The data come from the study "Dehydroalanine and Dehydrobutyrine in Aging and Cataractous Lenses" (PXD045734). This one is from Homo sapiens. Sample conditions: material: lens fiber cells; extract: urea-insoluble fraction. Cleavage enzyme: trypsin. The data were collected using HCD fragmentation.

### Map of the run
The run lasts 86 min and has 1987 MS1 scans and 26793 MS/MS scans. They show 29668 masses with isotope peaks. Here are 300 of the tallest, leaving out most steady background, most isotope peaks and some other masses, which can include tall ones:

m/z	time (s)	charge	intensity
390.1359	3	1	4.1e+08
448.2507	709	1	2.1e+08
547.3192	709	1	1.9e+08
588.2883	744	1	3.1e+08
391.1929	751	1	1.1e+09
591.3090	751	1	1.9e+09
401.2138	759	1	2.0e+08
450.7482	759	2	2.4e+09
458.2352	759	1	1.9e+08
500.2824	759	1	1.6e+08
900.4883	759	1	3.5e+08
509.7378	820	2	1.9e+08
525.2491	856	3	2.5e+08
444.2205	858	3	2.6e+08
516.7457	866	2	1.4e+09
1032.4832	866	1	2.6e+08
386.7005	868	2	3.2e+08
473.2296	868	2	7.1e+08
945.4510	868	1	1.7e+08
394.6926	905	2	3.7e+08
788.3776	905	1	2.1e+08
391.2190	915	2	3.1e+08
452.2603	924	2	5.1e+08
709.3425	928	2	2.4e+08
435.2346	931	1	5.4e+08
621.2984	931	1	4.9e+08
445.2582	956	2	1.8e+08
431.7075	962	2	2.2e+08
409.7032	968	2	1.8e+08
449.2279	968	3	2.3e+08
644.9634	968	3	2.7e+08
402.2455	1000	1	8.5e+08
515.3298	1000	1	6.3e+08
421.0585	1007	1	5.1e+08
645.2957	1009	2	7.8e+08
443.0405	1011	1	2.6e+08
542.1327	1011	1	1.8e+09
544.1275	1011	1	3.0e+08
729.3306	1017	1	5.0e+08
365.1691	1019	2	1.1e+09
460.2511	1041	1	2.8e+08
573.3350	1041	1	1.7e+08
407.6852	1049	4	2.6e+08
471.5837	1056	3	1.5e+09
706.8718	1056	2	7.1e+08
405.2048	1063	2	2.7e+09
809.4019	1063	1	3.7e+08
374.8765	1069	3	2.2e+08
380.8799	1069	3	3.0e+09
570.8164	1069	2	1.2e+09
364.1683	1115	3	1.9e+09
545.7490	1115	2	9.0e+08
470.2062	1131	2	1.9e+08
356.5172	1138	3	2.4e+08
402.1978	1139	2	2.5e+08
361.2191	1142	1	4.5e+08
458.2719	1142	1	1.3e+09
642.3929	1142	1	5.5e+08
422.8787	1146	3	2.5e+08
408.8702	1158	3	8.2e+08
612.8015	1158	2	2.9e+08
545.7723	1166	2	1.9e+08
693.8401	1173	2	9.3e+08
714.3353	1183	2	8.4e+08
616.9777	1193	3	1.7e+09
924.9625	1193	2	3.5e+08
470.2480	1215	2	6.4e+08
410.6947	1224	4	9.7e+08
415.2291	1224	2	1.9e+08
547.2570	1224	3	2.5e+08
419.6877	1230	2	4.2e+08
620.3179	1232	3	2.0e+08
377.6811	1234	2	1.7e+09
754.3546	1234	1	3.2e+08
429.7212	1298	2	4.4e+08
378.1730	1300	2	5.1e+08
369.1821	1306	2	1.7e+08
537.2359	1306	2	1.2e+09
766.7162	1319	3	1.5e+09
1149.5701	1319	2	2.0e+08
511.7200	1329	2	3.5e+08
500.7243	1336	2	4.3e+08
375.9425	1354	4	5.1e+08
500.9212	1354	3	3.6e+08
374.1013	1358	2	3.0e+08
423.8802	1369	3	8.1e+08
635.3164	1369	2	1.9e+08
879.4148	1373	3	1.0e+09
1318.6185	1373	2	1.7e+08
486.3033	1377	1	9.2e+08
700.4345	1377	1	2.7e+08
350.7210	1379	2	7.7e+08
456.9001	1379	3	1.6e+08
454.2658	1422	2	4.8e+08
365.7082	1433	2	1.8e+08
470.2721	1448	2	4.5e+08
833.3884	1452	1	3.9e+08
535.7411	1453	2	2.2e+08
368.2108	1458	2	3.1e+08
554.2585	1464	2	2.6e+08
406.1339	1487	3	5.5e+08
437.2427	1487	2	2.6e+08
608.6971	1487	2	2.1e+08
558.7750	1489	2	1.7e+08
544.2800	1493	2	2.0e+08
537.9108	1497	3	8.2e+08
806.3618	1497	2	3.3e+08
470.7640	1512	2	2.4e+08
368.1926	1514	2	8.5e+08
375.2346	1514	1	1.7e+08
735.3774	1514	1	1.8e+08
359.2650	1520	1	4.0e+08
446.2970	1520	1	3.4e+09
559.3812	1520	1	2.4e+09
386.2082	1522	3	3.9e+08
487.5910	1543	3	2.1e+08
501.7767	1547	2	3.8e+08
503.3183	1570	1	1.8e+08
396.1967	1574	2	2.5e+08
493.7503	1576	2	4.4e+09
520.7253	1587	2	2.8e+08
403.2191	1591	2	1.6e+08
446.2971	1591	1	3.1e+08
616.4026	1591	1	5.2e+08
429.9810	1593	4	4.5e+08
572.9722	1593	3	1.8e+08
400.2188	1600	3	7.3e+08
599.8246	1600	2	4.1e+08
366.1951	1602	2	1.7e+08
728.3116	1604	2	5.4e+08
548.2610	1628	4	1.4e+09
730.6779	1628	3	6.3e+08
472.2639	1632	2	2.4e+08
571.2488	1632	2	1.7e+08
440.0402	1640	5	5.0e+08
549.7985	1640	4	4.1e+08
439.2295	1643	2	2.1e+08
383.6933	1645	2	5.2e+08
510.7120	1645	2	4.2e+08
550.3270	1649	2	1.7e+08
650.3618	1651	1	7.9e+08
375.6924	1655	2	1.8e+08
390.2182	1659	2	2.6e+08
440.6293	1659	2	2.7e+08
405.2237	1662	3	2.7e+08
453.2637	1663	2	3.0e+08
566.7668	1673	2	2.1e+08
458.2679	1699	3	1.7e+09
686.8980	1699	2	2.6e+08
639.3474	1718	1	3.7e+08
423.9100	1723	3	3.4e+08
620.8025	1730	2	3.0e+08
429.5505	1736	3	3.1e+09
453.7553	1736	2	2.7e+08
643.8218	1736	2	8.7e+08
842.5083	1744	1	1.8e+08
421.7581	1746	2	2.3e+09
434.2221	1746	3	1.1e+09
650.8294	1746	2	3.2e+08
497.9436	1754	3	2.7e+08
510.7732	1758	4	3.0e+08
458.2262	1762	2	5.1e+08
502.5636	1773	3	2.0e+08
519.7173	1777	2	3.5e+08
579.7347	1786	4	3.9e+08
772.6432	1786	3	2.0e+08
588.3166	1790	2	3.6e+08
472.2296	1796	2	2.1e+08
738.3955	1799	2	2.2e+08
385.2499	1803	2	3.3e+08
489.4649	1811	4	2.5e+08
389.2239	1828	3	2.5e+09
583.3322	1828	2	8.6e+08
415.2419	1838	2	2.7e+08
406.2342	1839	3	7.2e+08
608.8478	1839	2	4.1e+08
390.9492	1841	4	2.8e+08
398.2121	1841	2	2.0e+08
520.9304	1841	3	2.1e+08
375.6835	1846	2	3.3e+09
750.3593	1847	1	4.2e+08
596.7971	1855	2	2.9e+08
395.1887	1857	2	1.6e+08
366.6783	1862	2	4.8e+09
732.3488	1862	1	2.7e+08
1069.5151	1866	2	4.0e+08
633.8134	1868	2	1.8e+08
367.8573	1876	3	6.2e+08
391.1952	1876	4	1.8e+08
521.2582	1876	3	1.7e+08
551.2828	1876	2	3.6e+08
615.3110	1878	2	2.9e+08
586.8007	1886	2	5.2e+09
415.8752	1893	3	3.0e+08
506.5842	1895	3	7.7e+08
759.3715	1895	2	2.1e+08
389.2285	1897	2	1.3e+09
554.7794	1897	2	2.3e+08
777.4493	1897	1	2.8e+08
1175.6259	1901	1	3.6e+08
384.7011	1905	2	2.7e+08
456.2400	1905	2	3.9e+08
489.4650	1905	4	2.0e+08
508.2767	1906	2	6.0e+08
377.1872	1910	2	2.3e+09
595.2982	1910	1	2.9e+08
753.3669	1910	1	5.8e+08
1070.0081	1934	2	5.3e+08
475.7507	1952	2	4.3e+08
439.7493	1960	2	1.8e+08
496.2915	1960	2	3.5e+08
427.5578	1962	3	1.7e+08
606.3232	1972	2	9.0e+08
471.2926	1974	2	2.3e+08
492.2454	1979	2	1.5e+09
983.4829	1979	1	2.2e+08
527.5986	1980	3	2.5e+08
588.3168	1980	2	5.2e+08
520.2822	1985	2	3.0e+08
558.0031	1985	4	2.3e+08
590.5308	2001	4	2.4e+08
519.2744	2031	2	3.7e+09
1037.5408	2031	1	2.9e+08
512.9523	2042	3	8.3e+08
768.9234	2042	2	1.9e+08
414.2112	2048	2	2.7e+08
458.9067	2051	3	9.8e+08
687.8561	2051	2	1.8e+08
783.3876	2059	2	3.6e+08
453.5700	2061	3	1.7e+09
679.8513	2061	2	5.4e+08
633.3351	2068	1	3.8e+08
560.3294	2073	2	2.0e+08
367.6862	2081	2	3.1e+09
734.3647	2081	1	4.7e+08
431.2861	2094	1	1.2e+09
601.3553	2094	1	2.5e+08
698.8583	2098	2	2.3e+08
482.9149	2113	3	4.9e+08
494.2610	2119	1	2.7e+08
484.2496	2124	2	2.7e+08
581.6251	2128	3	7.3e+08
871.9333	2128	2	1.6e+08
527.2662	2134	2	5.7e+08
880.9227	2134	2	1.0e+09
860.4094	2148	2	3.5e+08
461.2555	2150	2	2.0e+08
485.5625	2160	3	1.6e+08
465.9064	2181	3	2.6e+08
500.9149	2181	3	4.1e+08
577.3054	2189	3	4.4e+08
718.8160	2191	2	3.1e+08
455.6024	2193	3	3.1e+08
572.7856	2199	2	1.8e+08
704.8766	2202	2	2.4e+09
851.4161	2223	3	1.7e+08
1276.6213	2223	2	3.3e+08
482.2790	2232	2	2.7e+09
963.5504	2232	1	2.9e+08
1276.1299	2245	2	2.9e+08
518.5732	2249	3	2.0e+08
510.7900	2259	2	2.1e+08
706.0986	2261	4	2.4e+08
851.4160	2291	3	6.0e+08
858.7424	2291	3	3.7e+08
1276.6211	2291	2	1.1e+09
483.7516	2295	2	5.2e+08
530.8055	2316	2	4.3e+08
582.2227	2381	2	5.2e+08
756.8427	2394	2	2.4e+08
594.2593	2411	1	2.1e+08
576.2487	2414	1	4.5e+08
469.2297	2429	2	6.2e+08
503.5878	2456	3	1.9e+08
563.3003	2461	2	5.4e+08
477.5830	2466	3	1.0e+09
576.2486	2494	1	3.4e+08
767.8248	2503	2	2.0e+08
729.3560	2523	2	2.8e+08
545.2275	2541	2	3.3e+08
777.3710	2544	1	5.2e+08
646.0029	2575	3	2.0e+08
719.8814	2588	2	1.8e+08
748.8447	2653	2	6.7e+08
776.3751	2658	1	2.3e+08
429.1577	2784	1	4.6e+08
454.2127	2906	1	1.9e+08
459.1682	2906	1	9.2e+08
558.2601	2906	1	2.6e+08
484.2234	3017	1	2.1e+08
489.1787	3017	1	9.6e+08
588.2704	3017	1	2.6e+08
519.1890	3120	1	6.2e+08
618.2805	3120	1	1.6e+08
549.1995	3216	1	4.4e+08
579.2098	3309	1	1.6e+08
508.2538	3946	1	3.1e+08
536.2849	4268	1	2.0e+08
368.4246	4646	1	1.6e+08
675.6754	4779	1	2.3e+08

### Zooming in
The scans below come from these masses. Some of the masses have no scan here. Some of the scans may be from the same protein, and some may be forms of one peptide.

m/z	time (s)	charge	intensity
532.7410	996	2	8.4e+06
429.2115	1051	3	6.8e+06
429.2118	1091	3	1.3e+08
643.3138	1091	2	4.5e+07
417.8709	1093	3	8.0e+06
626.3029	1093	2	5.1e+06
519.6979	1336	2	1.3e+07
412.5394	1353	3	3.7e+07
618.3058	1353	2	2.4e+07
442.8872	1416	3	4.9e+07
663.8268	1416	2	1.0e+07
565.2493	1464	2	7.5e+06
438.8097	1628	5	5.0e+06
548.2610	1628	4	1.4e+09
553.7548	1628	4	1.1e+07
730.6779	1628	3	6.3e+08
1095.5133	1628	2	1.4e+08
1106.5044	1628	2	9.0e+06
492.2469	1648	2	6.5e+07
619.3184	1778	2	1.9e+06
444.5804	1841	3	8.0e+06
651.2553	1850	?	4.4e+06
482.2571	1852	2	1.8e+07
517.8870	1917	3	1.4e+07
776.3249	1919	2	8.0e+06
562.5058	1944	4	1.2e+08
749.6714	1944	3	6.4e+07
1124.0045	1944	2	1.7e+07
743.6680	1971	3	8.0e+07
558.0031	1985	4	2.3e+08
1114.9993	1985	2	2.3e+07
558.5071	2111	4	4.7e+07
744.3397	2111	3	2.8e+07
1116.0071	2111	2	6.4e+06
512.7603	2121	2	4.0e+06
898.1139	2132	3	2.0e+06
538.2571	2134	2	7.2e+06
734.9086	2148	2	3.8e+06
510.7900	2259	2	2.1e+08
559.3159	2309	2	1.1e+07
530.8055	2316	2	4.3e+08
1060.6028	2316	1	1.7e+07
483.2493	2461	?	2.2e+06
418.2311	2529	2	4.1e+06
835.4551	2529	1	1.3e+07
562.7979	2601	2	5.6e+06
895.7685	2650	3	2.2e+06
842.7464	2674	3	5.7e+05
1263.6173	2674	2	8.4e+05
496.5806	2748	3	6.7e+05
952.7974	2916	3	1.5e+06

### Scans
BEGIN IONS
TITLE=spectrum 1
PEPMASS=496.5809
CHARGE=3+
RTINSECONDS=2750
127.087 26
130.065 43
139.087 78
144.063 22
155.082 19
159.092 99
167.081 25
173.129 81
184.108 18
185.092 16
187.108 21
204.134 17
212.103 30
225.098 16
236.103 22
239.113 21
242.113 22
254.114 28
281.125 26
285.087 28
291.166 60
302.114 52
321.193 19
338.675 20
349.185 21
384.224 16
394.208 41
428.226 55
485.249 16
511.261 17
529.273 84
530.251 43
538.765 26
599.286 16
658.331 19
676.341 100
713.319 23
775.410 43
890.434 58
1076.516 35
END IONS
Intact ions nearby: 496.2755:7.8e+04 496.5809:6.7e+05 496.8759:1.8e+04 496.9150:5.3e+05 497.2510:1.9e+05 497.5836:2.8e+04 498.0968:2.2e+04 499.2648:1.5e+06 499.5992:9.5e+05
Candidates:
1. [+57.0215]-GPSIWDVFTHSGK	70%
2. anything else	30%
Peak assignments: imm W 159.092, int(PS-H2O) 167.081, a2 184.108, int(PS) 185.092, y2-NH3 187.108, y2 204.134, b2 212.103, int(HS) 225.098, int(TH) 239.113, b3-H2O 281.125, y3 291.166, int(WD) 302.114, y6^2 338.675, b4-H2O 394.208, y4 428.226, int(VFTH) 485.249, y5-H2O 511.261, y5 529.273, y9-NH3^2 530.251, y9^2 538.765, b10^2 599.286, y6-H2O 658.331, y6 676.341, b6 713.319, y7 775.410, y8 890.434, y9 1076.516

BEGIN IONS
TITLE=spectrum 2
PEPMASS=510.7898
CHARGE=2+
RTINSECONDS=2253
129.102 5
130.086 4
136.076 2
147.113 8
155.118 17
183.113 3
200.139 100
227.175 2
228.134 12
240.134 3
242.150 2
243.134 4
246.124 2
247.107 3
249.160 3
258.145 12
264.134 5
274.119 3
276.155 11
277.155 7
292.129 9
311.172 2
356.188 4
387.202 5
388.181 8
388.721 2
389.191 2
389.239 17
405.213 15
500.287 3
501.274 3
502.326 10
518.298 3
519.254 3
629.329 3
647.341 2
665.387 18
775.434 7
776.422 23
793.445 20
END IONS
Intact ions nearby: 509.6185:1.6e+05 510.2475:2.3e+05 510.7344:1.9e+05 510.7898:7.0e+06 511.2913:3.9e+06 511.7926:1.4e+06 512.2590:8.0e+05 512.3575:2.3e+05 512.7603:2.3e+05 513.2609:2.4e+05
Candidates:
1. [+57.0215]-GLQYLLEK	70%
2. anything else	30%
Peak assignments: y1-H2O 129.102, y1-NH3 130.086, imm Y 136.076, y1 147.113, a2 200.139, int(LL) 227.175, b2 228.134, int(LQ) 242.150, int(LE) 243.134, int(YL-CO) 249.160, y2-H2O 258.145, int(QY-CO) 264.134, y2 276.155, int(YL) 277.155, int(QY) 292.129, y3 389.239, int(LQY) 405.213, y4 502.326, int(LQYL) 518.298, b4 519.254, y5 665.387, y6-H2O 775.434, y6-NH3 776.422, y6 793.445

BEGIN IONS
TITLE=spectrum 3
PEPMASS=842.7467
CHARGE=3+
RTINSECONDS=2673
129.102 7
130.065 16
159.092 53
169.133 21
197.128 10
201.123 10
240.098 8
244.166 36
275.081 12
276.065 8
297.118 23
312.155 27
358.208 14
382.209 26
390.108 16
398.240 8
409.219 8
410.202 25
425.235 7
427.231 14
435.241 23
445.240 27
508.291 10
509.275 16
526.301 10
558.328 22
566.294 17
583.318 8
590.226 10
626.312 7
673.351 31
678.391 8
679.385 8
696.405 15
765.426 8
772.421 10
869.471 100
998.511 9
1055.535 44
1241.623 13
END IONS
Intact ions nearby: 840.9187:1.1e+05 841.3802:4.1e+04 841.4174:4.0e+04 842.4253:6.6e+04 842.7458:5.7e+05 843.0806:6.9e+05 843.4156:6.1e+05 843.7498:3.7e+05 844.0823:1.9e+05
Candidates:
1. QQGLVGISLNC[+57.0215]DWGEPVDISNPK	99%
Peak assignments: y1-H2O 129.102, imm W 159.092, int(PV-CO) 169.133, int(PV) 197.128, int(IS) 201.123, b2-NH3 240.098, y2 244.166, int(NC[+57.0215]) 275.081, int(C[+57.0215]D) 276.065, b3-NH3 297.118, int(PVD) 312.155, y3 358.208, int(NC[+57.0215]D) 390.108, int(QGLV) 398.240, b4-H2O 409.219, b4-NH3 410.202, b4 427.231, y8^2 435.241, y4 445.240, b5-H2O 508.291, b5-NH3 509.275, b5 526.301, y5 558.328, b6-NH3 566.294, b6 583.318, int(PVDISN) 626.312, y6 673.351, b7-H2O 678.391, b7-NH3 679.385, b7 696.405, b8-H2O 765.426, y7 772.421, y8 869.471, y9 998.511, y10 1055.535, y11 1241.623

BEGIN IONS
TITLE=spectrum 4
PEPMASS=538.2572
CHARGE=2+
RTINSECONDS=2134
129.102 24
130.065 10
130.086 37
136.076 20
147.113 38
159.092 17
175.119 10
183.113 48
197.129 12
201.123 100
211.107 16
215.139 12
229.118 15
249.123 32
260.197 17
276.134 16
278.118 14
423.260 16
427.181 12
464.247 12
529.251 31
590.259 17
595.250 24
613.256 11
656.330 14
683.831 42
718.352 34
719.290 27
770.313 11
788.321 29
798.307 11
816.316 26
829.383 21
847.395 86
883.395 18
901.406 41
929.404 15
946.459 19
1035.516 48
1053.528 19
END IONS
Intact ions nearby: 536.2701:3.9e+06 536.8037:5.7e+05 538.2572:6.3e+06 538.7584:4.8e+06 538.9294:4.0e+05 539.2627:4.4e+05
Candidates:
1. EVESWYLK and a sodium ion in place of a proton (+21.982 Da), position not fixed by the fragments	90%
Peak assignments: y1-H2O 129.102, y1-NH3 130.086, imm Y 136.076, y1 147.113, imm W 159.092, a2 201.123, b2-H2O 211.107, b2 229.118, y2 260.197, y3 423.260, prec-H2O^2 529.251, a6 788.321, b6-H2O 798.307, b6 816.316, y6-H2O 829.383, y6 847.395, a7 901.406, b7 929.404, y7 946.459

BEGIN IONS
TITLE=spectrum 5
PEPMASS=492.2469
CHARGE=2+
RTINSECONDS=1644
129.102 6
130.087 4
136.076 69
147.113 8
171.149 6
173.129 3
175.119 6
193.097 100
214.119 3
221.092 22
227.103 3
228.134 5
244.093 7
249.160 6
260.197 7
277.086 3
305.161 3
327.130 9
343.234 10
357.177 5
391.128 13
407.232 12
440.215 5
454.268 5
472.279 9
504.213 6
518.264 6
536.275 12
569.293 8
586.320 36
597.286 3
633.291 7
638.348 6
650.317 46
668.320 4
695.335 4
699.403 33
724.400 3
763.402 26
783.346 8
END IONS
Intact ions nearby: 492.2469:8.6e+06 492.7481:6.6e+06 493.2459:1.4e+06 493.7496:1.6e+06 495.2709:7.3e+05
Candidates:
1. GYINEM[+15.9949]LK	99%
Peak assignments: y1-H2O 129.102, y1-NH3 130.087, imm Y 136.076, y1 147.113, a2 193.097, b2 221.092, int(IN) 228.134, int(NE) 244.093, y2 260.197, int(EM[+15.9949]) 277.086, y3-CH4SO 343.234, int(INE) 357.177, int(NEM[+15.9949]) 391.128, y3 407.232, y4-CH4SO 472.279, int(INEM[+15.9949]) 504.213, y4-H2O 518.264, y4 536.275, y5-CH4SO 586.320, y5-NH3 633.291, y5 650.317, y6-CH4SO 699.403, y6 763.402

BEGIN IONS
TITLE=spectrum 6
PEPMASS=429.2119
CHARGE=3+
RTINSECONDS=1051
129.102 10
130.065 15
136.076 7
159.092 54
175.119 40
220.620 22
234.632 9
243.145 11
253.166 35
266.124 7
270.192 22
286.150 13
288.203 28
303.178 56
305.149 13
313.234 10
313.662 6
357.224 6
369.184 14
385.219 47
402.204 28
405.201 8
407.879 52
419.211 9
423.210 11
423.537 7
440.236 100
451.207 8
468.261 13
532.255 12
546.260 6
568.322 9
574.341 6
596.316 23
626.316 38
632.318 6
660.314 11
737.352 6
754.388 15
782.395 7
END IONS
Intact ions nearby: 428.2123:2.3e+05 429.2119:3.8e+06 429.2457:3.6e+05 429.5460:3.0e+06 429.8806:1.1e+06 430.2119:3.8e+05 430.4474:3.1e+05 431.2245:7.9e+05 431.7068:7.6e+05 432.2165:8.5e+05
Candidates:
1. IRDM[+15.9949]QWHQR	99%
Peak assignments: imm W 159.092, y1 175.119, y3^2 220.620, b2-NH3 253.166, int(HQ) 266.124, b2 270.192, y2-NH3 286.150, y2 303.178, y4-NH3^2 305.149, y4^2 313.662, a3 357.224, b3 385.219, prec-CH4SO^3 407.879, y6-CH4SO^2 419.211, prec-H2O^3 423.210, prec-NH3^3 423.537, y3 440.236, y6^2 451.207, b4 532.255, b5-CH4SO 596.316, y4 626.316, a5 632.318, b5 660.314, y5-NH3 737.352, b6-CH4SO 782.395

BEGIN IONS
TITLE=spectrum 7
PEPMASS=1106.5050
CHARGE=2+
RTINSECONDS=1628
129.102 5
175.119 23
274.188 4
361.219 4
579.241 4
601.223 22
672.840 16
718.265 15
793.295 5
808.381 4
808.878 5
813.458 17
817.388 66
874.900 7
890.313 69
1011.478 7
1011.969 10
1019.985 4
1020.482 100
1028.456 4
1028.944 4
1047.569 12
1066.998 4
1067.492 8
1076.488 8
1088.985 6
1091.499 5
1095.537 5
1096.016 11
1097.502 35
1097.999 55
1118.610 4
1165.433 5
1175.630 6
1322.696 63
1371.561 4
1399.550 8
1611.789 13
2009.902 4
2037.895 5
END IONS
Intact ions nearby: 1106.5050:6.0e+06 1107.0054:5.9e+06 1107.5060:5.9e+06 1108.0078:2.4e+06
Candidates: no confident match

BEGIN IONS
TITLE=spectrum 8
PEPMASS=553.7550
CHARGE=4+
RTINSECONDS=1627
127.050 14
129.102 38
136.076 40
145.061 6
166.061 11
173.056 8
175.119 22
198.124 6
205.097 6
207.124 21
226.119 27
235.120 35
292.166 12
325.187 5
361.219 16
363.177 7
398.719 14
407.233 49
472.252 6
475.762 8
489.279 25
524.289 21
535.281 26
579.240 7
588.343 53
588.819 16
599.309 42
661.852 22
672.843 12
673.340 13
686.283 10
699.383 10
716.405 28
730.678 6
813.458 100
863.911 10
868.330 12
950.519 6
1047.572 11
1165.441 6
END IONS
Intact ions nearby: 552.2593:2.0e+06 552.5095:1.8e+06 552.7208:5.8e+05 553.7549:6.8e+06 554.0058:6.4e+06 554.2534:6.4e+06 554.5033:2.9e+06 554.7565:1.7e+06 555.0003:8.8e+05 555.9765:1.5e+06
Candidates: unidentified

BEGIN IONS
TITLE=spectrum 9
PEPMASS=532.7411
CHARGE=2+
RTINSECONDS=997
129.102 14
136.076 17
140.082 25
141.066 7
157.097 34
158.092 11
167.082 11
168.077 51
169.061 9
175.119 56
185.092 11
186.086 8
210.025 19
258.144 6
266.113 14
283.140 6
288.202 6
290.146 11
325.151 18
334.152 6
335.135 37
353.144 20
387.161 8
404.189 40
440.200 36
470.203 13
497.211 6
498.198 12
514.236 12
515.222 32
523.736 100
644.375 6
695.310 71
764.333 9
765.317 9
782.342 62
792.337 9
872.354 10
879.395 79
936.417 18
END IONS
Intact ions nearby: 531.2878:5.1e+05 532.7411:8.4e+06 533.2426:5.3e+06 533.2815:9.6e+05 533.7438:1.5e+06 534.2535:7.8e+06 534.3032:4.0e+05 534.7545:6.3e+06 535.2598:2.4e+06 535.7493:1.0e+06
Candidates:
1. QGPSYQNDR	99%
Peak assignments: imm Y 136.076, int(PS-CO) 157.097, a2 158.092, int(PS-H2O) 167.082, b2-H2O 168.077, b2-NH3 169.061, y1 175.119, int(PS) 185.092, b2 186.086, b3-NH3 266.113, b3 283.140, y2 290.146, b4-NH3 353.144, y3-NH3 387.161, y3 404.189, y7^2 440.200, y4-H2O 514.236, b5-H2O 515.222, prec-H2O^2 523.736, y5 695.310, y6-H2O 764.333, y6-NH3 765.317, y6 782.342, b8-H2O 872.354, y7 879.395, y8 936.417

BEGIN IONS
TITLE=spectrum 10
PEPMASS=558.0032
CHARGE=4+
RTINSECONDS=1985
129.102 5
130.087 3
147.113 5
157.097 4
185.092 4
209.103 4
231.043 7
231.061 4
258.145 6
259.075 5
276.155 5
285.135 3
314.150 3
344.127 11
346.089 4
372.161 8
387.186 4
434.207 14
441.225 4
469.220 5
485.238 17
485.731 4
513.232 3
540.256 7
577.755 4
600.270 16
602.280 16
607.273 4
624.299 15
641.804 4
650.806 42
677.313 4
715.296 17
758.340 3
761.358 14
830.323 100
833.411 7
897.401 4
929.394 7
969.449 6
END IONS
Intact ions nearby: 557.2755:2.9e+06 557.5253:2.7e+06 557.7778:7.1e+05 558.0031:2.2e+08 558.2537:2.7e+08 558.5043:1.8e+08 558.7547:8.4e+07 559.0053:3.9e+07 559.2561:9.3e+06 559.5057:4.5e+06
Candidates:
1. M[+15.9949]E[-18.0106]IIDDDVPSFHAHGYQEK	85%
2. anything else	15%
Peak assignments: y1-H2O 129.102, y1-NH3 130.087, y1 147.113, int(PS-CO) 157.097, int(PS) 185.092, int(HA) 209.103, int(DD) 231.061, y2-H2O 258.145, b2 259.075, y2 276.155, int(FH) 285.135, int(DDD) 346.089, b3 372.161, y3-NH3 387.186, y11^3 434.207, int(PSFH) 469.220, b4 485.238, int(PSFHA) 540.256, b5 600.270, y10^2 602.280, y5-NH3 607.273, y5 624.299, y11-H2O^2 641.804, y11^2 650.806, int(PSFHAH) 677.313, b6 715.296, y6 761.358, b7 830.323, b8 929.394, y8 969.449

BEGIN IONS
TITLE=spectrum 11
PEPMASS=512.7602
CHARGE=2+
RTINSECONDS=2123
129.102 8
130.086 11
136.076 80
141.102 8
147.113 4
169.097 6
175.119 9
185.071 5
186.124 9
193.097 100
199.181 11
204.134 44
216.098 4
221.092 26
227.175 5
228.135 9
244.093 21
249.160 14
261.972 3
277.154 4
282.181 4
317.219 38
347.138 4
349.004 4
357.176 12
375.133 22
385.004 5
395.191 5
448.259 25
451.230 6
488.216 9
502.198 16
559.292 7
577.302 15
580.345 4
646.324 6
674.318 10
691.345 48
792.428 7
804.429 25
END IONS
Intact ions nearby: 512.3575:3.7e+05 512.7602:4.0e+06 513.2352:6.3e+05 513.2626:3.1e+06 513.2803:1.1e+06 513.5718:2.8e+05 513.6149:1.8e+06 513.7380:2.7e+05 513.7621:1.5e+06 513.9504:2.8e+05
Candidates:
1. GYINEMLK[+57.0215]	40%
2. GYINEM[+57.0215]LK	25%
3. anything else	35%
Peak assignments under the best match: imm Y 136.076, y1-H2O 186.124, a2 193.097, y1 204.134, int(NE-CO) 216.098, b2 221.092, int(IN) 228.135, int(NE) 244.093, int(YI-CO) 249.160, int(YI) 277.154, y2 317.219, int(INE) 357.176, int(NEM) 375.133, y3 448.259, int(INEM) 488.216, y4-H2O 559.292, y4 577.302, y5-NH3 674.318, y5 691.345, y6 804.429

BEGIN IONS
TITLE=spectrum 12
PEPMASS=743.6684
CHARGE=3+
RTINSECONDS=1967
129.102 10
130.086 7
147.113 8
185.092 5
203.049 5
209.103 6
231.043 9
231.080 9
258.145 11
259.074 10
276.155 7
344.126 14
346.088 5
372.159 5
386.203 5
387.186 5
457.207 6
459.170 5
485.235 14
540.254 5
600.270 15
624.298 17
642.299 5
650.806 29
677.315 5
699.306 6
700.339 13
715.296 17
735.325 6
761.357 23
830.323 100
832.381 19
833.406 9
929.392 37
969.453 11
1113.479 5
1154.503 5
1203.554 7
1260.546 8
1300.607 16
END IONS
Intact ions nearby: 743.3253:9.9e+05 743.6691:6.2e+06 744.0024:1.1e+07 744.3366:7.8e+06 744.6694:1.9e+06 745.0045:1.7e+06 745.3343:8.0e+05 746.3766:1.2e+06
The same neutral mass as scan 10, at another charge and at about the same time. Recurring here: that scan's b7, b8, y1, y2, y5, y6, y8 and y11^2.
Candidates:
1. M[+15.9949]E[-18.0106]IIDDDVPSFHAHGYQEK	85%
2. anything else	15%
Peak assignments: y1-H2O 129.102, y1-NH3 130.086, y1 147.113, int(PS) 185.092, int(HA) 209.103, a2 231.080, y2-H2O 258.145, b2 259.074, y2 276.155, int(DDD) 346.088, b3 372.159, y3-H2O 386.203, y3-NH3 387.186, int(IDDD) 459.170, int(PSFHA) 540.254, b5 600.270, y5 624.298, y11-NH3^2 642.299, y11^2 650.806, int(PSFHAH) 677.315, b12^2 699.306, y12^2 700.339, b6 715.296, y6 761.357, b7 830.323, b8 929.392, y8 969.453, b10 1113.479, y10 1203.554, b11 1260.546, y11 1300.607

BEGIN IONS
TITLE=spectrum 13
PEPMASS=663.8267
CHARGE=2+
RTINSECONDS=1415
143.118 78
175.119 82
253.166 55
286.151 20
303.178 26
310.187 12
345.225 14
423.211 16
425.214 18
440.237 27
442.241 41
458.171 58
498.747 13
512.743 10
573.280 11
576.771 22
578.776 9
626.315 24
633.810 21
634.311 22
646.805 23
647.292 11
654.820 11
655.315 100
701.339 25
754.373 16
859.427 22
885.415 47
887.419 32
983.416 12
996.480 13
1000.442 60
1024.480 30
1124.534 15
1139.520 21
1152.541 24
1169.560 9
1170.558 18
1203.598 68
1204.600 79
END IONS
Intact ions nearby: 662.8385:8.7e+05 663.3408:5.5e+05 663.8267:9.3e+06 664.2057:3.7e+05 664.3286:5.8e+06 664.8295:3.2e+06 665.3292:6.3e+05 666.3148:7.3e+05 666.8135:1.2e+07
Against scan 6, this peptide measures about 41.02 Da heavier. The peaks in common include scan 6's y1, y2, y3 and y4. Moved by the same mass: that scan's b4 to 573.280, b5 to 701.339.
Candidates:
1. [+57.0215]-IRDMQWHQR	85%
2. anything else	15%
Peak assignments: a1 143.118, y1 175.119, y2-NH3 286.151, y2 303.178, b2-NH3 310.187, y3-NH3 423.211, b3-NH3 425.214, y3 440.237, b3 442.241, b7^2 512.743, b4 573.280, b8^2 576.771, y8^2 578.776, y4 626.315, prec-H2O^2 654.820, prec-NH3^2 655.315, b5 701.339, y5 754.373, a6 859.427, y6 885.415, b6 887.419, y7-NH3 983.416, a7 996.480, y7 1000.442, b7 1024.480, y8-NH3 1139.520, b8 1152.541

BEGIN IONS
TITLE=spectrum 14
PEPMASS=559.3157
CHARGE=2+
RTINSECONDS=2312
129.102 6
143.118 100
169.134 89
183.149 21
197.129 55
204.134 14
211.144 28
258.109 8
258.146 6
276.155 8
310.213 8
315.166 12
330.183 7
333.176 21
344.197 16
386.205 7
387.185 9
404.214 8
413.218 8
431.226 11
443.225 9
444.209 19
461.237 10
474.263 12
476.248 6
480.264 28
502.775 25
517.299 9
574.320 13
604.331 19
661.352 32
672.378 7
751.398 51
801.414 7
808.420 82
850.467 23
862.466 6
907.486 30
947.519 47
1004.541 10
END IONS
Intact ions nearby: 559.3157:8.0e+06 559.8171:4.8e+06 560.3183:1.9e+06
Candidates:
1. LPVFSLQEK[+57.0215]	40%
2. LPVFSLQE[+57.0215]K	35%
3. anything else	25%
Peak assignments under the best match: a2 183.149, y1 204.134, b2 211.144, b3 310.213, y2-H2O 315.166, y2 333.176, int(PVF) 344.197, int(PVFS) 431.226, y3-H2O 443.225, y3-NH3 444.209, y3 461.237, int(FSLQ) 476.248, y8^2 502.775, y4 574.320, y5 661.352, y6 808.420, y7 907.486, y8 1004.541

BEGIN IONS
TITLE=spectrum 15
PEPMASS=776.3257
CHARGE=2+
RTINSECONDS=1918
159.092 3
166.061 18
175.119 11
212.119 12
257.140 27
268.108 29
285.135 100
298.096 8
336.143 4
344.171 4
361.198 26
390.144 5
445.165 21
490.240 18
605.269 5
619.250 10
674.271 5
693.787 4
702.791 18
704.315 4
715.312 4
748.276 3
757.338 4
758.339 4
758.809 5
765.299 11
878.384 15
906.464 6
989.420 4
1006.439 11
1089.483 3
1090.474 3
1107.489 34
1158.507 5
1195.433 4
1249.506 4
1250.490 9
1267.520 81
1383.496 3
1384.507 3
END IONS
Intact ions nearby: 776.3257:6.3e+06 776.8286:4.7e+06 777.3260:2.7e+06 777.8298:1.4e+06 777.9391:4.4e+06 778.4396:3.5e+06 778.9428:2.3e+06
Candidates:
1. FHC[+57.0215]TQLC[+57.0215]DEWR	99%
Peak assignments: imm W 159.092, y1 175.119, a2 257.140, b2 285.135, int(HC[+57.0215]) 298.096, y2-NH3 344.171, y2 361.198, int(C[+57.0215]TQ) 390.144, b3 445.165, y3 490.240, y4 605.269, b5 674.271, y10-H2O^2 693.787, y10^2 702.791, y5-NH3 748.276, y5 765.299, y6 878.384, y7-NH3 989.420, y7 1006.439, y8-H2O 1089.483, y8 1107.489, y9-H2O 1249.506, y9-NH3 1250.490, y9 1267.520

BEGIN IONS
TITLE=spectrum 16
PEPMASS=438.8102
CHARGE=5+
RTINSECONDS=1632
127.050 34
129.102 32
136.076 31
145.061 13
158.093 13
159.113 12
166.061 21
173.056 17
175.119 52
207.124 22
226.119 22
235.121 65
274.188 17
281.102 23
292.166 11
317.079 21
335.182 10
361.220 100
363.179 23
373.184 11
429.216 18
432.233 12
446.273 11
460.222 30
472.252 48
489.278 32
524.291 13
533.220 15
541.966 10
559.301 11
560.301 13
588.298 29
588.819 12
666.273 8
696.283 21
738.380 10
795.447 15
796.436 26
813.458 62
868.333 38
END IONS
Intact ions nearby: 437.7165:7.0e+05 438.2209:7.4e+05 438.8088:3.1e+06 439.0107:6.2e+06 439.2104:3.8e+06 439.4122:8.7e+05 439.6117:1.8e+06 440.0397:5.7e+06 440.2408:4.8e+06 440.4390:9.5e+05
Candidates:
1. GDYKDSSDFGAPHPQVQSVR	90%
Peak assignments: imm Y 136.076, a2 145.061, y1-NH3 158.093, b2 173.056, y1 175.119, int(PH-CO) 207.124, int(PQ) 226.119, int(PH) 235.121, y2 274.188, int(YK) 292.166, y3 361.220, int(HPQ) 363.179, y4-NH3 472.252, y4 489.278, y9^2 524.291, int(PHPQV) 559.301, b6 666.273, y7-H2O 795.447, y7-NH3 796.436, y7 813.458, b8 868.333

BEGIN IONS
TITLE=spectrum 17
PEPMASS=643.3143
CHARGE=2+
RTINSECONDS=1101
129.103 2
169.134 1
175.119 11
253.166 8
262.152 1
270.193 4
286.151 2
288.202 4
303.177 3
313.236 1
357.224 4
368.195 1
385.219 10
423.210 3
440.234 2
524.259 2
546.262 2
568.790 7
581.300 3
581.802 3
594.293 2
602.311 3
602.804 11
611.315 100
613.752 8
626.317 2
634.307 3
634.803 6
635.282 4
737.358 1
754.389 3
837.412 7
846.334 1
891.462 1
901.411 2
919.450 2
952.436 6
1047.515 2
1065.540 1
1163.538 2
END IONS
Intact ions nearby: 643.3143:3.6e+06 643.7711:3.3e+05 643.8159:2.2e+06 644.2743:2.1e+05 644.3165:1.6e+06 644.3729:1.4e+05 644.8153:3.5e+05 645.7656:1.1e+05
Same neutral mass as scan 6, at another charge. Recurring here: that scan's b2, b3, y1, y2, y3 and y4.
Candidates:
1. IRDM[+15.9949]QWHQR	99%
Peak assignments: y1 175.119, b2-NH3 253.166, b2 270.193, y2-NH3 286.151, y2 303.177, a3 357.224, b3-NH3 368.195, b3 385.219, y3-NH3 423.210, y3 440.234, prec-CH4SO^2 611.315, y4 626.317, prec-H2O^2 634.307, prec-NH3^2 634.803, y6-CH4SO 837.412, y6 901.411, b7-CH4SO 919.450, y7-CH4SO 952.436, b8-CH4SO 1047.515

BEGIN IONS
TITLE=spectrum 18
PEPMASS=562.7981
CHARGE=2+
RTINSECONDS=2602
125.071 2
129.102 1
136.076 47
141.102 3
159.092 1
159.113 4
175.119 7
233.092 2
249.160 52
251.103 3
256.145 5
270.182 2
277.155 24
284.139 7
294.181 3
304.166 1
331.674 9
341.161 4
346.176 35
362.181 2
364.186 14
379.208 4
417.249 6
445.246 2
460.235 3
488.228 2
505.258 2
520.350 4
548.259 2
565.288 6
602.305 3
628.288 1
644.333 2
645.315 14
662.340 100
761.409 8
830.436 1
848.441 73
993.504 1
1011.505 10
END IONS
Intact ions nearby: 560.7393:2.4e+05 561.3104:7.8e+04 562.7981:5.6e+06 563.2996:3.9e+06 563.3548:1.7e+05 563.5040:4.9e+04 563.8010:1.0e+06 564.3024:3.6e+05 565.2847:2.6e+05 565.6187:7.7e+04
Candidates:
1. LYSVPWGFR	99%
Peak assignments: imm Y 136.076, imm W 159.092, y1 175.119, int(YS-H2O) 233.092, a2 249.160, int(YS) 251.103, int(PW-CO) 256.145, b2 277.155, int(PW) 284.139, y5^2 331.674, int(PWG) 341.161, b3-H2O 346.176, y3-NH3 362.181, b3 364.186, y3 379.208, b4-H2O 445.246, int(PWGF) 488.228, y4-NH3 548.259, y4 565.288, y5-NH3 645.315, y5 662.340, y6 761.409, y7-H2O 830.436, y7 848.441, y8 1011.505

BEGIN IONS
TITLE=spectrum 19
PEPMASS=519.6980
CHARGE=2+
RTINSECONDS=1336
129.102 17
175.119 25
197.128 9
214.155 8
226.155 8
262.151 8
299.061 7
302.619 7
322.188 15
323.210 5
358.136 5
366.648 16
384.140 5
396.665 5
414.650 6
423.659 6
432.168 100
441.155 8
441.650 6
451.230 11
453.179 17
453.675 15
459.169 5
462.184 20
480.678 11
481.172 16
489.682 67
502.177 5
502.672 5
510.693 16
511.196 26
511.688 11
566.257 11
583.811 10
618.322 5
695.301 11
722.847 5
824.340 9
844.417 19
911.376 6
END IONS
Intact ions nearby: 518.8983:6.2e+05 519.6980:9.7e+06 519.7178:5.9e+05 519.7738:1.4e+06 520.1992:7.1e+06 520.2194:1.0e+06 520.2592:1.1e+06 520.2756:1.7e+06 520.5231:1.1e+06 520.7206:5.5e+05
Candidates: not identified

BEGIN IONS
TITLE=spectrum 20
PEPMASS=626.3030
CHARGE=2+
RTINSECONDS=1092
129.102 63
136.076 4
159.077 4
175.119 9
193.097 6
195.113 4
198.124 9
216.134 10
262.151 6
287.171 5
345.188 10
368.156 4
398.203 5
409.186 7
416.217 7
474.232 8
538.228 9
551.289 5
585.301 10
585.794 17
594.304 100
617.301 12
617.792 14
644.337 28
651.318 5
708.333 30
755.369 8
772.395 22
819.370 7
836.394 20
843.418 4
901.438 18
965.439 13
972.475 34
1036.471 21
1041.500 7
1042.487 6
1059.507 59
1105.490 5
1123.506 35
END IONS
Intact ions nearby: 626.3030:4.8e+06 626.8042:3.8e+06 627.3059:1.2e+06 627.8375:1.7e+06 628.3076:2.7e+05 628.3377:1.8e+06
Candidates:
1. KSAEQGLEM[+15.9949]SR	99%
Peak assignments: y1 175.119, b2-H2O 198.124, b2 216.134, y2 262.151, b3 287.171, y3-CH4SO 345.188, b4-H2O 398.203, y3 409.186, b4 416.217, y4-CH4SO 474.232, y4 538.228, prec-CH4SO^2 594.304, prec-H2O^2 617.301, prec-NH3^2 617.792, y6-CH4SO 644.337, y5 651.318, y6 708.333, y7-CH4SO 772.395, y7-NH3 819.370, y7 836.394, b8 843.418, y8-CH4SO 901.438, y8 965.439, y9-CH4SO 972.475, y9 1036.471, y10-CH4SO 1059.507, y10-H2O 1105.490, y10 1123.506

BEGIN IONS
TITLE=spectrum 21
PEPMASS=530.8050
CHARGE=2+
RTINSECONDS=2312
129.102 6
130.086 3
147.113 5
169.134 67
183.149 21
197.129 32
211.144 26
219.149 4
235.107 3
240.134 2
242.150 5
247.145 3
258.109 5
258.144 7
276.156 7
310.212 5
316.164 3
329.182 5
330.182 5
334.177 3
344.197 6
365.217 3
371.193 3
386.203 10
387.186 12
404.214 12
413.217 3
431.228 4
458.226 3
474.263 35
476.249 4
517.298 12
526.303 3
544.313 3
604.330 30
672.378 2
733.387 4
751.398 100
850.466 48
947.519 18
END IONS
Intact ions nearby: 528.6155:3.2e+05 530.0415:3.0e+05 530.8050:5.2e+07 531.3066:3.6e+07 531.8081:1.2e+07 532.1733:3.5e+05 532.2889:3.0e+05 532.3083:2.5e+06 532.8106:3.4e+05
Candidates:
1. LPVFSLQEK	99%
Peak assignments: y1-H2O 129.102, y1-NH3 130.086, y1 147.113, int(PV-CO) 169.134, a2 183.149, int(PV) 197.129, b2 211.144, int(VF-CO) 219.149, int(FS) 235.107, int(LQ) 242.150, int(VF) 247.145, int(QE) 258.109, y2-H2O 258.144, y2 276.156, b3 310.212, int(VFS-H2O) 316.164, int(SLQ) 329.182, int(VFS) 334.177, int(PVF) 344.197, int(LQE) 371.193, y3-H2O 386.203, y3-NH3 387.186, y3 404.214, int(PVFS) 431.228, int(SLQE) 458.226, y8^2 474.263, int(FSLQ) 476.249, y4 517.298, b5-H2O 526.303, b5 544.313, y5 604.330, y6-H2O 733.387, y6 751.398, y7 850.466, y8 947.519

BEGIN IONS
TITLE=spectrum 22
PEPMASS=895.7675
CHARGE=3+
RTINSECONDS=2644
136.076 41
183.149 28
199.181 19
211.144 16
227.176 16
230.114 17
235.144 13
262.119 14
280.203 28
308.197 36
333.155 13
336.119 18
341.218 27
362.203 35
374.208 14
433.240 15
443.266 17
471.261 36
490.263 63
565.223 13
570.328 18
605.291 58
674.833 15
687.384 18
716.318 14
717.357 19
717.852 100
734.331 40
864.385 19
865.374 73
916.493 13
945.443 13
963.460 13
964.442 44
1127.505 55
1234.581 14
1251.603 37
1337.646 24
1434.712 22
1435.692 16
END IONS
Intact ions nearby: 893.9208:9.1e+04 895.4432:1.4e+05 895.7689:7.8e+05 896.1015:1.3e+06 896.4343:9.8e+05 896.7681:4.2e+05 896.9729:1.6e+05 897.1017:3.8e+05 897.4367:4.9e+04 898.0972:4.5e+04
Candidates:
1. LLNFAQTQYGDPPIYVMEN[+0.9840]GASQK	99%
Peak assignments: imm Y 136.076, int(PI-CO) 183.149, a2 199.181, int(PI) 211.144, b2 227.176, int(QT) 230.114, int(NF) 262.119, int(PPI) 308.197, int(NFA) 333.155, int(YGD) 336.119, b3 341.218, y3 362.203, int(PIY) 374.208, y4 433.240, b4-NH3 471.261, y5 490.263, int(PPIYV) 570.328, y6 605.291, b6 687.384, y7-H2O 716.318, y13^2 717.852, y7 734.331, y8 865.374, b8 916.493, y9 964.442, y10 1127.505, b11-NH3 1234.581, b11 1251.603, y12 1337.646

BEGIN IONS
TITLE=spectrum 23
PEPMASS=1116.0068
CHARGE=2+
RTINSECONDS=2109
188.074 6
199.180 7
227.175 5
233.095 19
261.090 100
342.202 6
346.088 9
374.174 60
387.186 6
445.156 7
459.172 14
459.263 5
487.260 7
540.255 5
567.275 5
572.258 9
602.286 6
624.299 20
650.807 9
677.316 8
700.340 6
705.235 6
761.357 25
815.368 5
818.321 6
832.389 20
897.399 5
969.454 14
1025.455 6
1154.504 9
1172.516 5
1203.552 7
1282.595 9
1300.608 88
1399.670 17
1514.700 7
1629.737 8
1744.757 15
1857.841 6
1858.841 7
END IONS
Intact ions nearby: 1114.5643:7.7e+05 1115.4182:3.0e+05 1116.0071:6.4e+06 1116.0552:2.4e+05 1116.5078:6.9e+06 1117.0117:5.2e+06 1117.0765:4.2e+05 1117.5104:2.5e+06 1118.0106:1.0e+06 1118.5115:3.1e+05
Compared with scan 10, this peptide measures about 2.02 Da heavier. The peaks in common include that scan's y5, y6, y8 and y11^2. Moved by the same mass: that scan's b2 to 261.090, b3 to 374.174, b4 to 487.260, b5 to 602.286.
Candidates:
1. MEIIDDDVPSFHAHGYQEK	99%
Peak assignments: int(II-CO) 199.180, int(II) 227.175, a2 233.095, b2 261.090, int(IID) 342.202, int(DDD) 346.088, b3 374.174, y3-NH3 387.186, int(DDDV) 445.156, int(IDDD) 459.172, a4 459.263, b4 487.260, int(PSFHA) 540.255, y4 567.275, b5 602.286, y5 624.299, y11^2 650.807, int(PSFHAH) 677.316, y12^2 700.340, y6 761.357, y14^2 815.368, y7 832.389, y8 969.454, y10 1203.552, y11-H2O 1282.595, y11 1300.608, y12 1399.670, y13 1514.700, y14 1629.737, y15 1744.757, y16 1857.841, y16+i 1858.841

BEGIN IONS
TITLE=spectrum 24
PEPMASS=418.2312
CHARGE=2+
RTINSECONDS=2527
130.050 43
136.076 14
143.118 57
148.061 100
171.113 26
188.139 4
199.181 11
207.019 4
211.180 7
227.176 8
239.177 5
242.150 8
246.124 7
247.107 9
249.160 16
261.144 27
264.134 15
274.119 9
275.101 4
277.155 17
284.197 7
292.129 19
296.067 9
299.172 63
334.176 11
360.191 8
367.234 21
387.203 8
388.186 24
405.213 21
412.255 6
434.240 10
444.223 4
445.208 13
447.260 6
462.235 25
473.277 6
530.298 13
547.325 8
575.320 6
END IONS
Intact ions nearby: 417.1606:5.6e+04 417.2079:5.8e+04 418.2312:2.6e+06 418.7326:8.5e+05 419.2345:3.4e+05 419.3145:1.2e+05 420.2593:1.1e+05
Candidates:
1. GLQYLLE	95%
Peak assignments: y1-H2O 130.050, imm Y 136.076, a2 143.118, y1 148.061, b2 171.113, int(LL-CO) 199.181, int(LL) 227.176, int(LQ) 242.150, int(YL-CO) 249.160, y2 261.144, int(QY-CO) 264.134, int(YL) 277.155, int(QY) 292.129, b3 299.172, int(LQY) 405.213, a4 434.240, b4-H2O 444.223, b4-NH3 445.208, b4 462.235, a5 547.325, b5 575.320

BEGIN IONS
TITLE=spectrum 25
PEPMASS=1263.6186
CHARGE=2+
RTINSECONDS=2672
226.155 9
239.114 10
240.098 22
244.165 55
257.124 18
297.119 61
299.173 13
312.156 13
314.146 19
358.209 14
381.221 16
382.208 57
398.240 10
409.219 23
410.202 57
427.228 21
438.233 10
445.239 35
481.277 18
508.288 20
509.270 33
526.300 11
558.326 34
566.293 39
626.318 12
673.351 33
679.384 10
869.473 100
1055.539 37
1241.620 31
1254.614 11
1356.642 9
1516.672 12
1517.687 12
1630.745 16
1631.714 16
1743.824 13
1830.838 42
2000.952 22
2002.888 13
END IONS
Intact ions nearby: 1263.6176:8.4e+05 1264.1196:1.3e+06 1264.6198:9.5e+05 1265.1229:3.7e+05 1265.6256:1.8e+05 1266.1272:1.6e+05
Same neutral mass as scan 3, at another charge and at about the same time. Recurring here: that scan's y2, y3, y4, y5, y6, y8, y10 and y11.
Candidates:
1. QQGLVGISLNC[+57.0215]DWGEPVDISNPK	99%
Peak assignments: y2-H2O 226.155, b2-H2O 239.114, b2-NH3 240.098, y2 244.165, b2 257.124, b3-NH3 297.119, int(QGL) 299.173, int(PVD) 312.156, b3 314.146, y3 358.209, int(QGLV) 398.240, b4-H2O 409.219, b4-NH3 410.202, b4 427.228, y4 445.239, b5-H2O 508.288, b5-NH3 509.270, b5 526.300, y5 558.326, b6-NH3 566.293, int(PVDISN) 626.318, y6 673.351, b7-NH3 679.384, y8 869.473, y10 1055.539, y11 1241.620, prec-H2O^2 1254.614, y12 1356.642, y13 1516.672, y13+i 1517.687, y16 1830.838, y18 2000.952

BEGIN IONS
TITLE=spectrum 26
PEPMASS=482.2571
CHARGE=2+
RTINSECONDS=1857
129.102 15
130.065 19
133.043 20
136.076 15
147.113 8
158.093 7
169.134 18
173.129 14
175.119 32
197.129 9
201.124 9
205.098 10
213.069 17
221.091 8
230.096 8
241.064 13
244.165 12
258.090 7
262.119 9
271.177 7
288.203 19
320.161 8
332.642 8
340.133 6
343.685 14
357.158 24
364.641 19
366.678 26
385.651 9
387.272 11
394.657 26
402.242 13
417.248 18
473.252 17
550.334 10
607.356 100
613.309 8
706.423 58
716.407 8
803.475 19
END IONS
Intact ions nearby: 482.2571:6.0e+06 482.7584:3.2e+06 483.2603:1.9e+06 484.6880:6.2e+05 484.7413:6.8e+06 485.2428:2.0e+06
Candidates:
1. C[+57.0215]PVGYVLR	99%
Peak assignments: a1 133.043, imm Y 136.076, y1-NH3 158.093, int(PV-CO) 169.134, y1 175.119, int(PV) 197.129, int(GY) 221.091, a2 230.096, b2 258.090, y2-NH3 271.177, y2 288.203, int(VGY) 320.161, b3 357.158, y3 387.272, y7^2 402.242, prec-H2O^2 473.252, y4 550.334, y5 607.356, y6 706.423, y7 803.475

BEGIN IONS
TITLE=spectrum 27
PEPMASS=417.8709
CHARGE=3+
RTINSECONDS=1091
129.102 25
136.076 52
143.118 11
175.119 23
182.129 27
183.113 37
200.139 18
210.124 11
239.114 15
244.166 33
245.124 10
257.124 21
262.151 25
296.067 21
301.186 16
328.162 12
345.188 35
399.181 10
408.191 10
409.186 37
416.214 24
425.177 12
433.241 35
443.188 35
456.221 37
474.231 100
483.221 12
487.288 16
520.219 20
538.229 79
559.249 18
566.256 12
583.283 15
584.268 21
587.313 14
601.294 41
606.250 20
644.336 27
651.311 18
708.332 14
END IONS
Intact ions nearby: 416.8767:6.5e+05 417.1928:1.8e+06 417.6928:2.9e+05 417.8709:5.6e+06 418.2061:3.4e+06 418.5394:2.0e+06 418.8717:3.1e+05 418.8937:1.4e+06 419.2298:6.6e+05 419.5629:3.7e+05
The same neutral mass as scan 20, in a different charge state and at about the same time. Recurring here: that scan's b4, y1, y2, y3, y4, y5 and y6.
Candidates:
1. KSAEQGLEM[+15.9949]SR	99%
Peak assignments: y1 175.119, y2-NH3 245.124, y2 262.151, y3-CH4SO 345.188, y3 409.186, b4 416.214, y4-CH4SO 474.231, y8^2 483.221, y4-H2O 520.219, y4 538.229, b6-H2O 583.283, b6-NH3 584.268, y5-CH4SO 587.313, b6 601.294, y6-CH4SO 644.336, y5 651.311, y6 708.332

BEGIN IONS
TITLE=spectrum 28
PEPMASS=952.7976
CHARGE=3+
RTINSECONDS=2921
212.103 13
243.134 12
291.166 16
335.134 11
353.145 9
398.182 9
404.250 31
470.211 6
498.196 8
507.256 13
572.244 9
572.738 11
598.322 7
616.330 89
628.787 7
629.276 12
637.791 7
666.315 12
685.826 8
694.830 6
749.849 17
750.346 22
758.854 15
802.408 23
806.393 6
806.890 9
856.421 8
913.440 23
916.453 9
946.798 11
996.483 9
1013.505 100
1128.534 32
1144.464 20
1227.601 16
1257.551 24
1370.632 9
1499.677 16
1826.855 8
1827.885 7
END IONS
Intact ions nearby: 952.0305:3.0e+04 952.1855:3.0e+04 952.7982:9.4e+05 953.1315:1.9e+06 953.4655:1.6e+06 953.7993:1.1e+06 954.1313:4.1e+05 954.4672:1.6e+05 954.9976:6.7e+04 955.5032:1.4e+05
Candidates:
1. QGPSYQNDRDLIELVDPNWPDLGSK	90%
Peak assignments: int(PN) 212.103, int(IE) 243.134, y3 291.166, b4-NH3 353.145, int(PNW) 398.182, y4 404.250, y9^2 507.256, b10-H2O^2 572.244, b10-NH3^2 572.738, y6-H2O 598.322, y6 616.330, b11-H2O^2 628.787, b11-NH3^2 629.276, b11^2 637.791, b12-NH3^2 685.826, b13-H2O^2 749.849, b13-NH3^2 750.346, b13^2 758.854, y7 802.408, b14-H2O^2 806.393, b14-NH3^2 806.890, b15-NH3^2 856.421, b16-H2O^2 913.440, y8 916.453, prec-H2O^3 946.798, y9-NH3 996.483, y9 1013.505, y10 1128.534, b10-NH3 1144.464, y11 1227.601, b11-NH3 1257.551, b12-NH3 1370.632, b13-NH3 1499.677, b16-NH3 1826.855

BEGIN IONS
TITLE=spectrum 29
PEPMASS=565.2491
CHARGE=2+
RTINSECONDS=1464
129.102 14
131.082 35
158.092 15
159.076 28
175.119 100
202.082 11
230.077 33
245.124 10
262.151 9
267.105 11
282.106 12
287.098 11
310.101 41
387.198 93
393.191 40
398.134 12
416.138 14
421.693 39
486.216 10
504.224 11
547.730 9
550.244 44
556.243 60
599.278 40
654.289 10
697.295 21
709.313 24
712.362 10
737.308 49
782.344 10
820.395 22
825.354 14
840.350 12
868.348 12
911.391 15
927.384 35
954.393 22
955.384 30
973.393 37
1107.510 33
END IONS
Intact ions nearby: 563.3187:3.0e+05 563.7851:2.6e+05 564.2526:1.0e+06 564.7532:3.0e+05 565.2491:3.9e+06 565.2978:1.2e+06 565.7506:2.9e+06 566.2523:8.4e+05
Candidates:
1. SAEQGLEMSR with a sodium ion in place of a proton (+21.982 Da); the site is not settled	90%
Peak assignments: a2 131.082, y1-NH3 158.092, b2 159.076, y1 175.119, y2-NH3 245.124, y2 262.151, a3 282.106, b3 310.101, y3 393.191, y8^2 486.216, y4-H2O 504.224, prec-H2O^2 556.243, a7 709.313, b7 737.308, y7 820.395, a8 840.350, b8 868.348, a9 927.384, y8-NH3 954.393, b9 955.384

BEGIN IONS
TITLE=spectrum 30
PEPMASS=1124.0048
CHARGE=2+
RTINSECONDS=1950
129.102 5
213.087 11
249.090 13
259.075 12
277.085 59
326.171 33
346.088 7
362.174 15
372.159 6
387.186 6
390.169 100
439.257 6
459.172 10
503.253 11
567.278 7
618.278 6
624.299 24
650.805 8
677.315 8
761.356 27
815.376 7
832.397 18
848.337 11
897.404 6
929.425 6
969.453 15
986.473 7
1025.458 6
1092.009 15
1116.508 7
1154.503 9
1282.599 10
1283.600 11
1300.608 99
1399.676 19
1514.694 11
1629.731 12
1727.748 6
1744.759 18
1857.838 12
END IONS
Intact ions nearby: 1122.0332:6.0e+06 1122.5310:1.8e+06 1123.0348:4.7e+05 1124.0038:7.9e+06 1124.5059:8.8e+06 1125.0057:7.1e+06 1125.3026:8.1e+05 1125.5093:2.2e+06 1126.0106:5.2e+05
Relative to scan 23, the neutral mass is about 16.00 Da heavier. The peaks in common include scan 23's y11, y11^2, y12, y13, y14, y14^2, y15 and y16. Moved by the same mass: scan 23's b2 to 277.085, b3 to 390.169, b4 to 503.253, b5 to 618.278.
Candidates:
1. M[+15.9949]EIIDDDVPSFHAHGYQEK	99%
Peak assignments: y1-H2O 129.102, b2-CH4SO 213.087, a2 249.090, b2-H2O 259.075, b2 277.085, b3-CH4SO 326.171, int(DDD) 346.088, a3 362.174, b3-H2O 372.159, y3-NH3 387.186, b3 390.169, b4-CH4SO 439.257, int(IDDD) 459.172, b4 503.253, y4 567.278, b5 618.278, y5 624.299, y11^2 650.805, int(PSFHAH) 677.315, y6 761.356, y14^2 815.376, y7 832.397, b7 848.337, y16^2 929.425, y8 969.453, prec-CH4SO^2 1092.009, y11-H2O 1282.599, y11-H2O+i 1283.600, y11 1300.608, y12 1399.676, y13 1514.694, y14 1629.731, y15 1744.759, y16 1857.838

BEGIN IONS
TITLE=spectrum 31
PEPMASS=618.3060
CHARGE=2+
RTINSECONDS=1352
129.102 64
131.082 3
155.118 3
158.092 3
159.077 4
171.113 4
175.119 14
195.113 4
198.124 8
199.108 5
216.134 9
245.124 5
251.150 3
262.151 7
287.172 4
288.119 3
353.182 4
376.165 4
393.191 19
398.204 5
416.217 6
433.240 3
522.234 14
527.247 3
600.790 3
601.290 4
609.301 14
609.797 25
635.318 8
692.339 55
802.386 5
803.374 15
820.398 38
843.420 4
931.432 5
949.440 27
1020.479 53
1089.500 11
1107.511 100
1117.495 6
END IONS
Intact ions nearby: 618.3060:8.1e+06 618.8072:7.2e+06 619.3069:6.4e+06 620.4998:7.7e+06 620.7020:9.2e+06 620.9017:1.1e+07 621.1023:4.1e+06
Against scan 27, this peptide measures about 15.99 Da lighter. The peaks in common include that scan's b4, b6, y1 and y2. Shifted by that mass: scan 27's y3 to 393.191, y4 to 522.234, y5 to 635.318, y6 to 692.339.
Candidates:
1. KSAEQGLEMSR	99%
Peak assignments: int(SA-CO) 131.082, y1-NH3 158.092, int(SA) 159.077, int(GL) 171.113, y1 175.119, b2-H2O 198.124, b2-NH3 199.108, b2 216.134, y2-NH3 245.124, y2 262.151, b3 287.172, int(SAE) 288.119, y3-NH3 376.165, y3 393.191, b4-H2O 398.204, b4 416.217, y4 522.234, b5-NH3 527.247, b6 601.290, prec-H2O^2 609.301, prec-NH3^2 609.797, y5 635.318, y6 692.339, y7-H2O 802.386, y7-NH3 803.374, y7 820.398, b8 843.420, y8-H2O 931.432, y8 949.440, y9 1020.479, y10-H2O 1089.500, y10 1107.511

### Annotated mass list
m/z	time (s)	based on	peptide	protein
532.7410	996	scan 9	QGPSYQNDR	LCTL
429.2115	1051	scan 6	IRDM[+15.9949]QWHQR	CRYBB2
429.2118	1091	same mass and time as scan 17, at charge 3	IRDM[+15.9949]QWHQR	CRYBB2
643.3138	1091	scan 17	IRDM[+15.9949]QWHQR	CRYBB2
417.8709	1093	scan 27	KSAEQGLEM[+15.9949]SR	LCTL
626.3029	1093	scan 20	KSAEQGLEM[+15.9949]SR	LCTL
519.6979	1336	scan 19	no label	-
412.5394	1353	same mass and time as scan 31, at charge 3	KSAEQGLEMSR	LCTL
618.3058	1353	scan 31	KSAEQGLEMSR	LCTL
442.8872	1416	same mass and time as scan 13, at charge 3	[+57.0215]-IRDMQWHQR	CRYBB2
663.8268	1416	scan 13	[+57.0215]-IRDMQWHQR	CRYBB2
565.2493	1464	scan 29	SAEQGLEMSR with a sodium ion in place of a proton (+21.982 Da) (unlocalised)	LCTL
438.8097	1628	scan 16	GDYKDSSDFGAPHPQVQSVR	CRYBB2
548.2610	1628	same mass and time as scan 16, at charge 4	GDYKDSSDFGAPHPQVQSVR	CRYBB2
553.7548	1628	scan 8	no label	-
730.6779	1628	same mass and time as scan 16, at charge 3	GDYKDSSDFGAPHPQVQSVR	CRYBB2
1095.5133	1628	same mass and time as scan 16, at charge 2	GDYKDSSDFGAPHPQVQSVR	CRYBB2
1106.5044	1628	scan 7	no label	-
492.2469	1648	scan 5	GYINEM[+15.9949]LK	LCTL
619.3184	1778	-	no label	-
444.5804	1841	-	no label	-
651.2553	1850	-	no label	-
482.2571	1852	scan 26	C[+57.0215]PVGYVLR	FBN1
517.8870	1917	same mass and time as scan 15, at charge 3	FHC[+57.0215]TQLC[+57.0215]DEWR	LCTL
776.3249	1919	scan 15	FHC[+57.0215]TQLC[+57.0215]DEWR	LCTL
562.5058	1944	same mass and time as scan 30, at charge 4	M[+15.9949]EIIDDDVPSFHAHGYQEK	CRYBB2
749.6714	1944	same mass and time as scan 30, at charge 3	M[+15.9949]EIIDDDVPSFHAHGYQEK	CRYBB2
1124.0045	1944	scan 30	M[+15.9949]EIIDDDVPSFHAHGYQEK	CRYBB2
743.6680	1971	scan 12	M[+15.9949]E[-18.0106]IIDDDVPSFHAHGYQEK	CRYBB2
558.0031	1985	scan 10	M[+15.9949]E[-18.0106]IIDDDVPSFHAHGYQEK	CRYBB2
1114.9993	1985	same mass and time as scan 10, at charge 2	M[+15.9949]E[-18.0106]IIDDDVPSFHAHGYQEK	CRYBB2
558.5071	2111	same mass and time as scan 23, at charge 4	MEIIDDDVPSFHAHGYQEK	CRYBB2
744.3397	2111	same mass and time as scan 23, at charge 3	MEIIDDDVPSFHAHGYQEK	CRYBB2
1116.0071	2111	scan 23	MEIIDDDVPSFHAHGYQEK	CRYBB2
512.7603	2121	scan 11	GYINEMLK[+57.0215] (only a guess)	LCTL, if the peptide is right
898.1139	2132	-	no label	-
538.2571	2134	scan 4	EVESWYLK with a sodium ion in place of a proton (+21.982 Da) (unlocalised)	LCTL
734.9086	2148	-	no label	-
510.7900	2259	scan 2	[+57.0215]-GLQYLLEK (uncertain)	CRYBB2, if the peptide is right
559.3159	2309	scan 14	LPVFSLQEK[+57.0215] (only a guess)	LCTL, if the peptide is right
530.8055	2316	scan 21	LPVFSLQEK	LCTL
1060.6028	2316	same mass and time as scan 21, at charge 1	LPVFSLQEK	LCTL
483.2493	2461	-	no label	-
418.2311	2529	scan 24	GLQYLLE	CRYBB2 (or a close relative)
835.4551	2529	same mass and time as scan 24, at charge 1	GLQYLLE	CRYBB2 (or a close relative)
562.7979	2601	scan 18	LYSVPWGFR	LCTL
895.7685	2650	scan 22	LLNFAQTQYGDPPIYVMEN[+0.9840]GASQK	LCTL
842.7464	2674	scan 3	QQGLVGISLNC[+57.0215]DWGEPVDISNPK	LCTL
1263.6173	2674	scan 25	QQGLVGISLNC[+57.0215]DWGEPVDISNPK	LCTL
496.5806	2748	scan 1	[+57.0215]-GPSIWDVFTHSGK (uncertain)	LCTL, if the peptide is right
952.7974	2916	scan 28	QGPSYQNDRDLIELVDPNWPDLGSK	LCTL

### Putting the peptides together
- Scans 3, 4, 5, 9, 15, 18, 20, 21, 22, 25, 27, 28, 29 and 31: 11 peptides of Lactase-like protein (LCTL, Q6UWM7). These scans cover residues 252-274, 310-329, 358-382, 384-392, 394-428, 434-441 and 508-515 of its 567 residues. Scans 1, 11 and 14 may belong here too.
- Scans 6, 10, 12, 13, 16, 17, 23, 24 and 30: 4 peptides of Beta-crystallin B2 (CRYBB2, P43320). These scans cover residues 122-140, 161-167, 169-188 and 190-198 of its 205 residues. 1 of the peptides could also come from a close relative. Scan 2 may belong here too.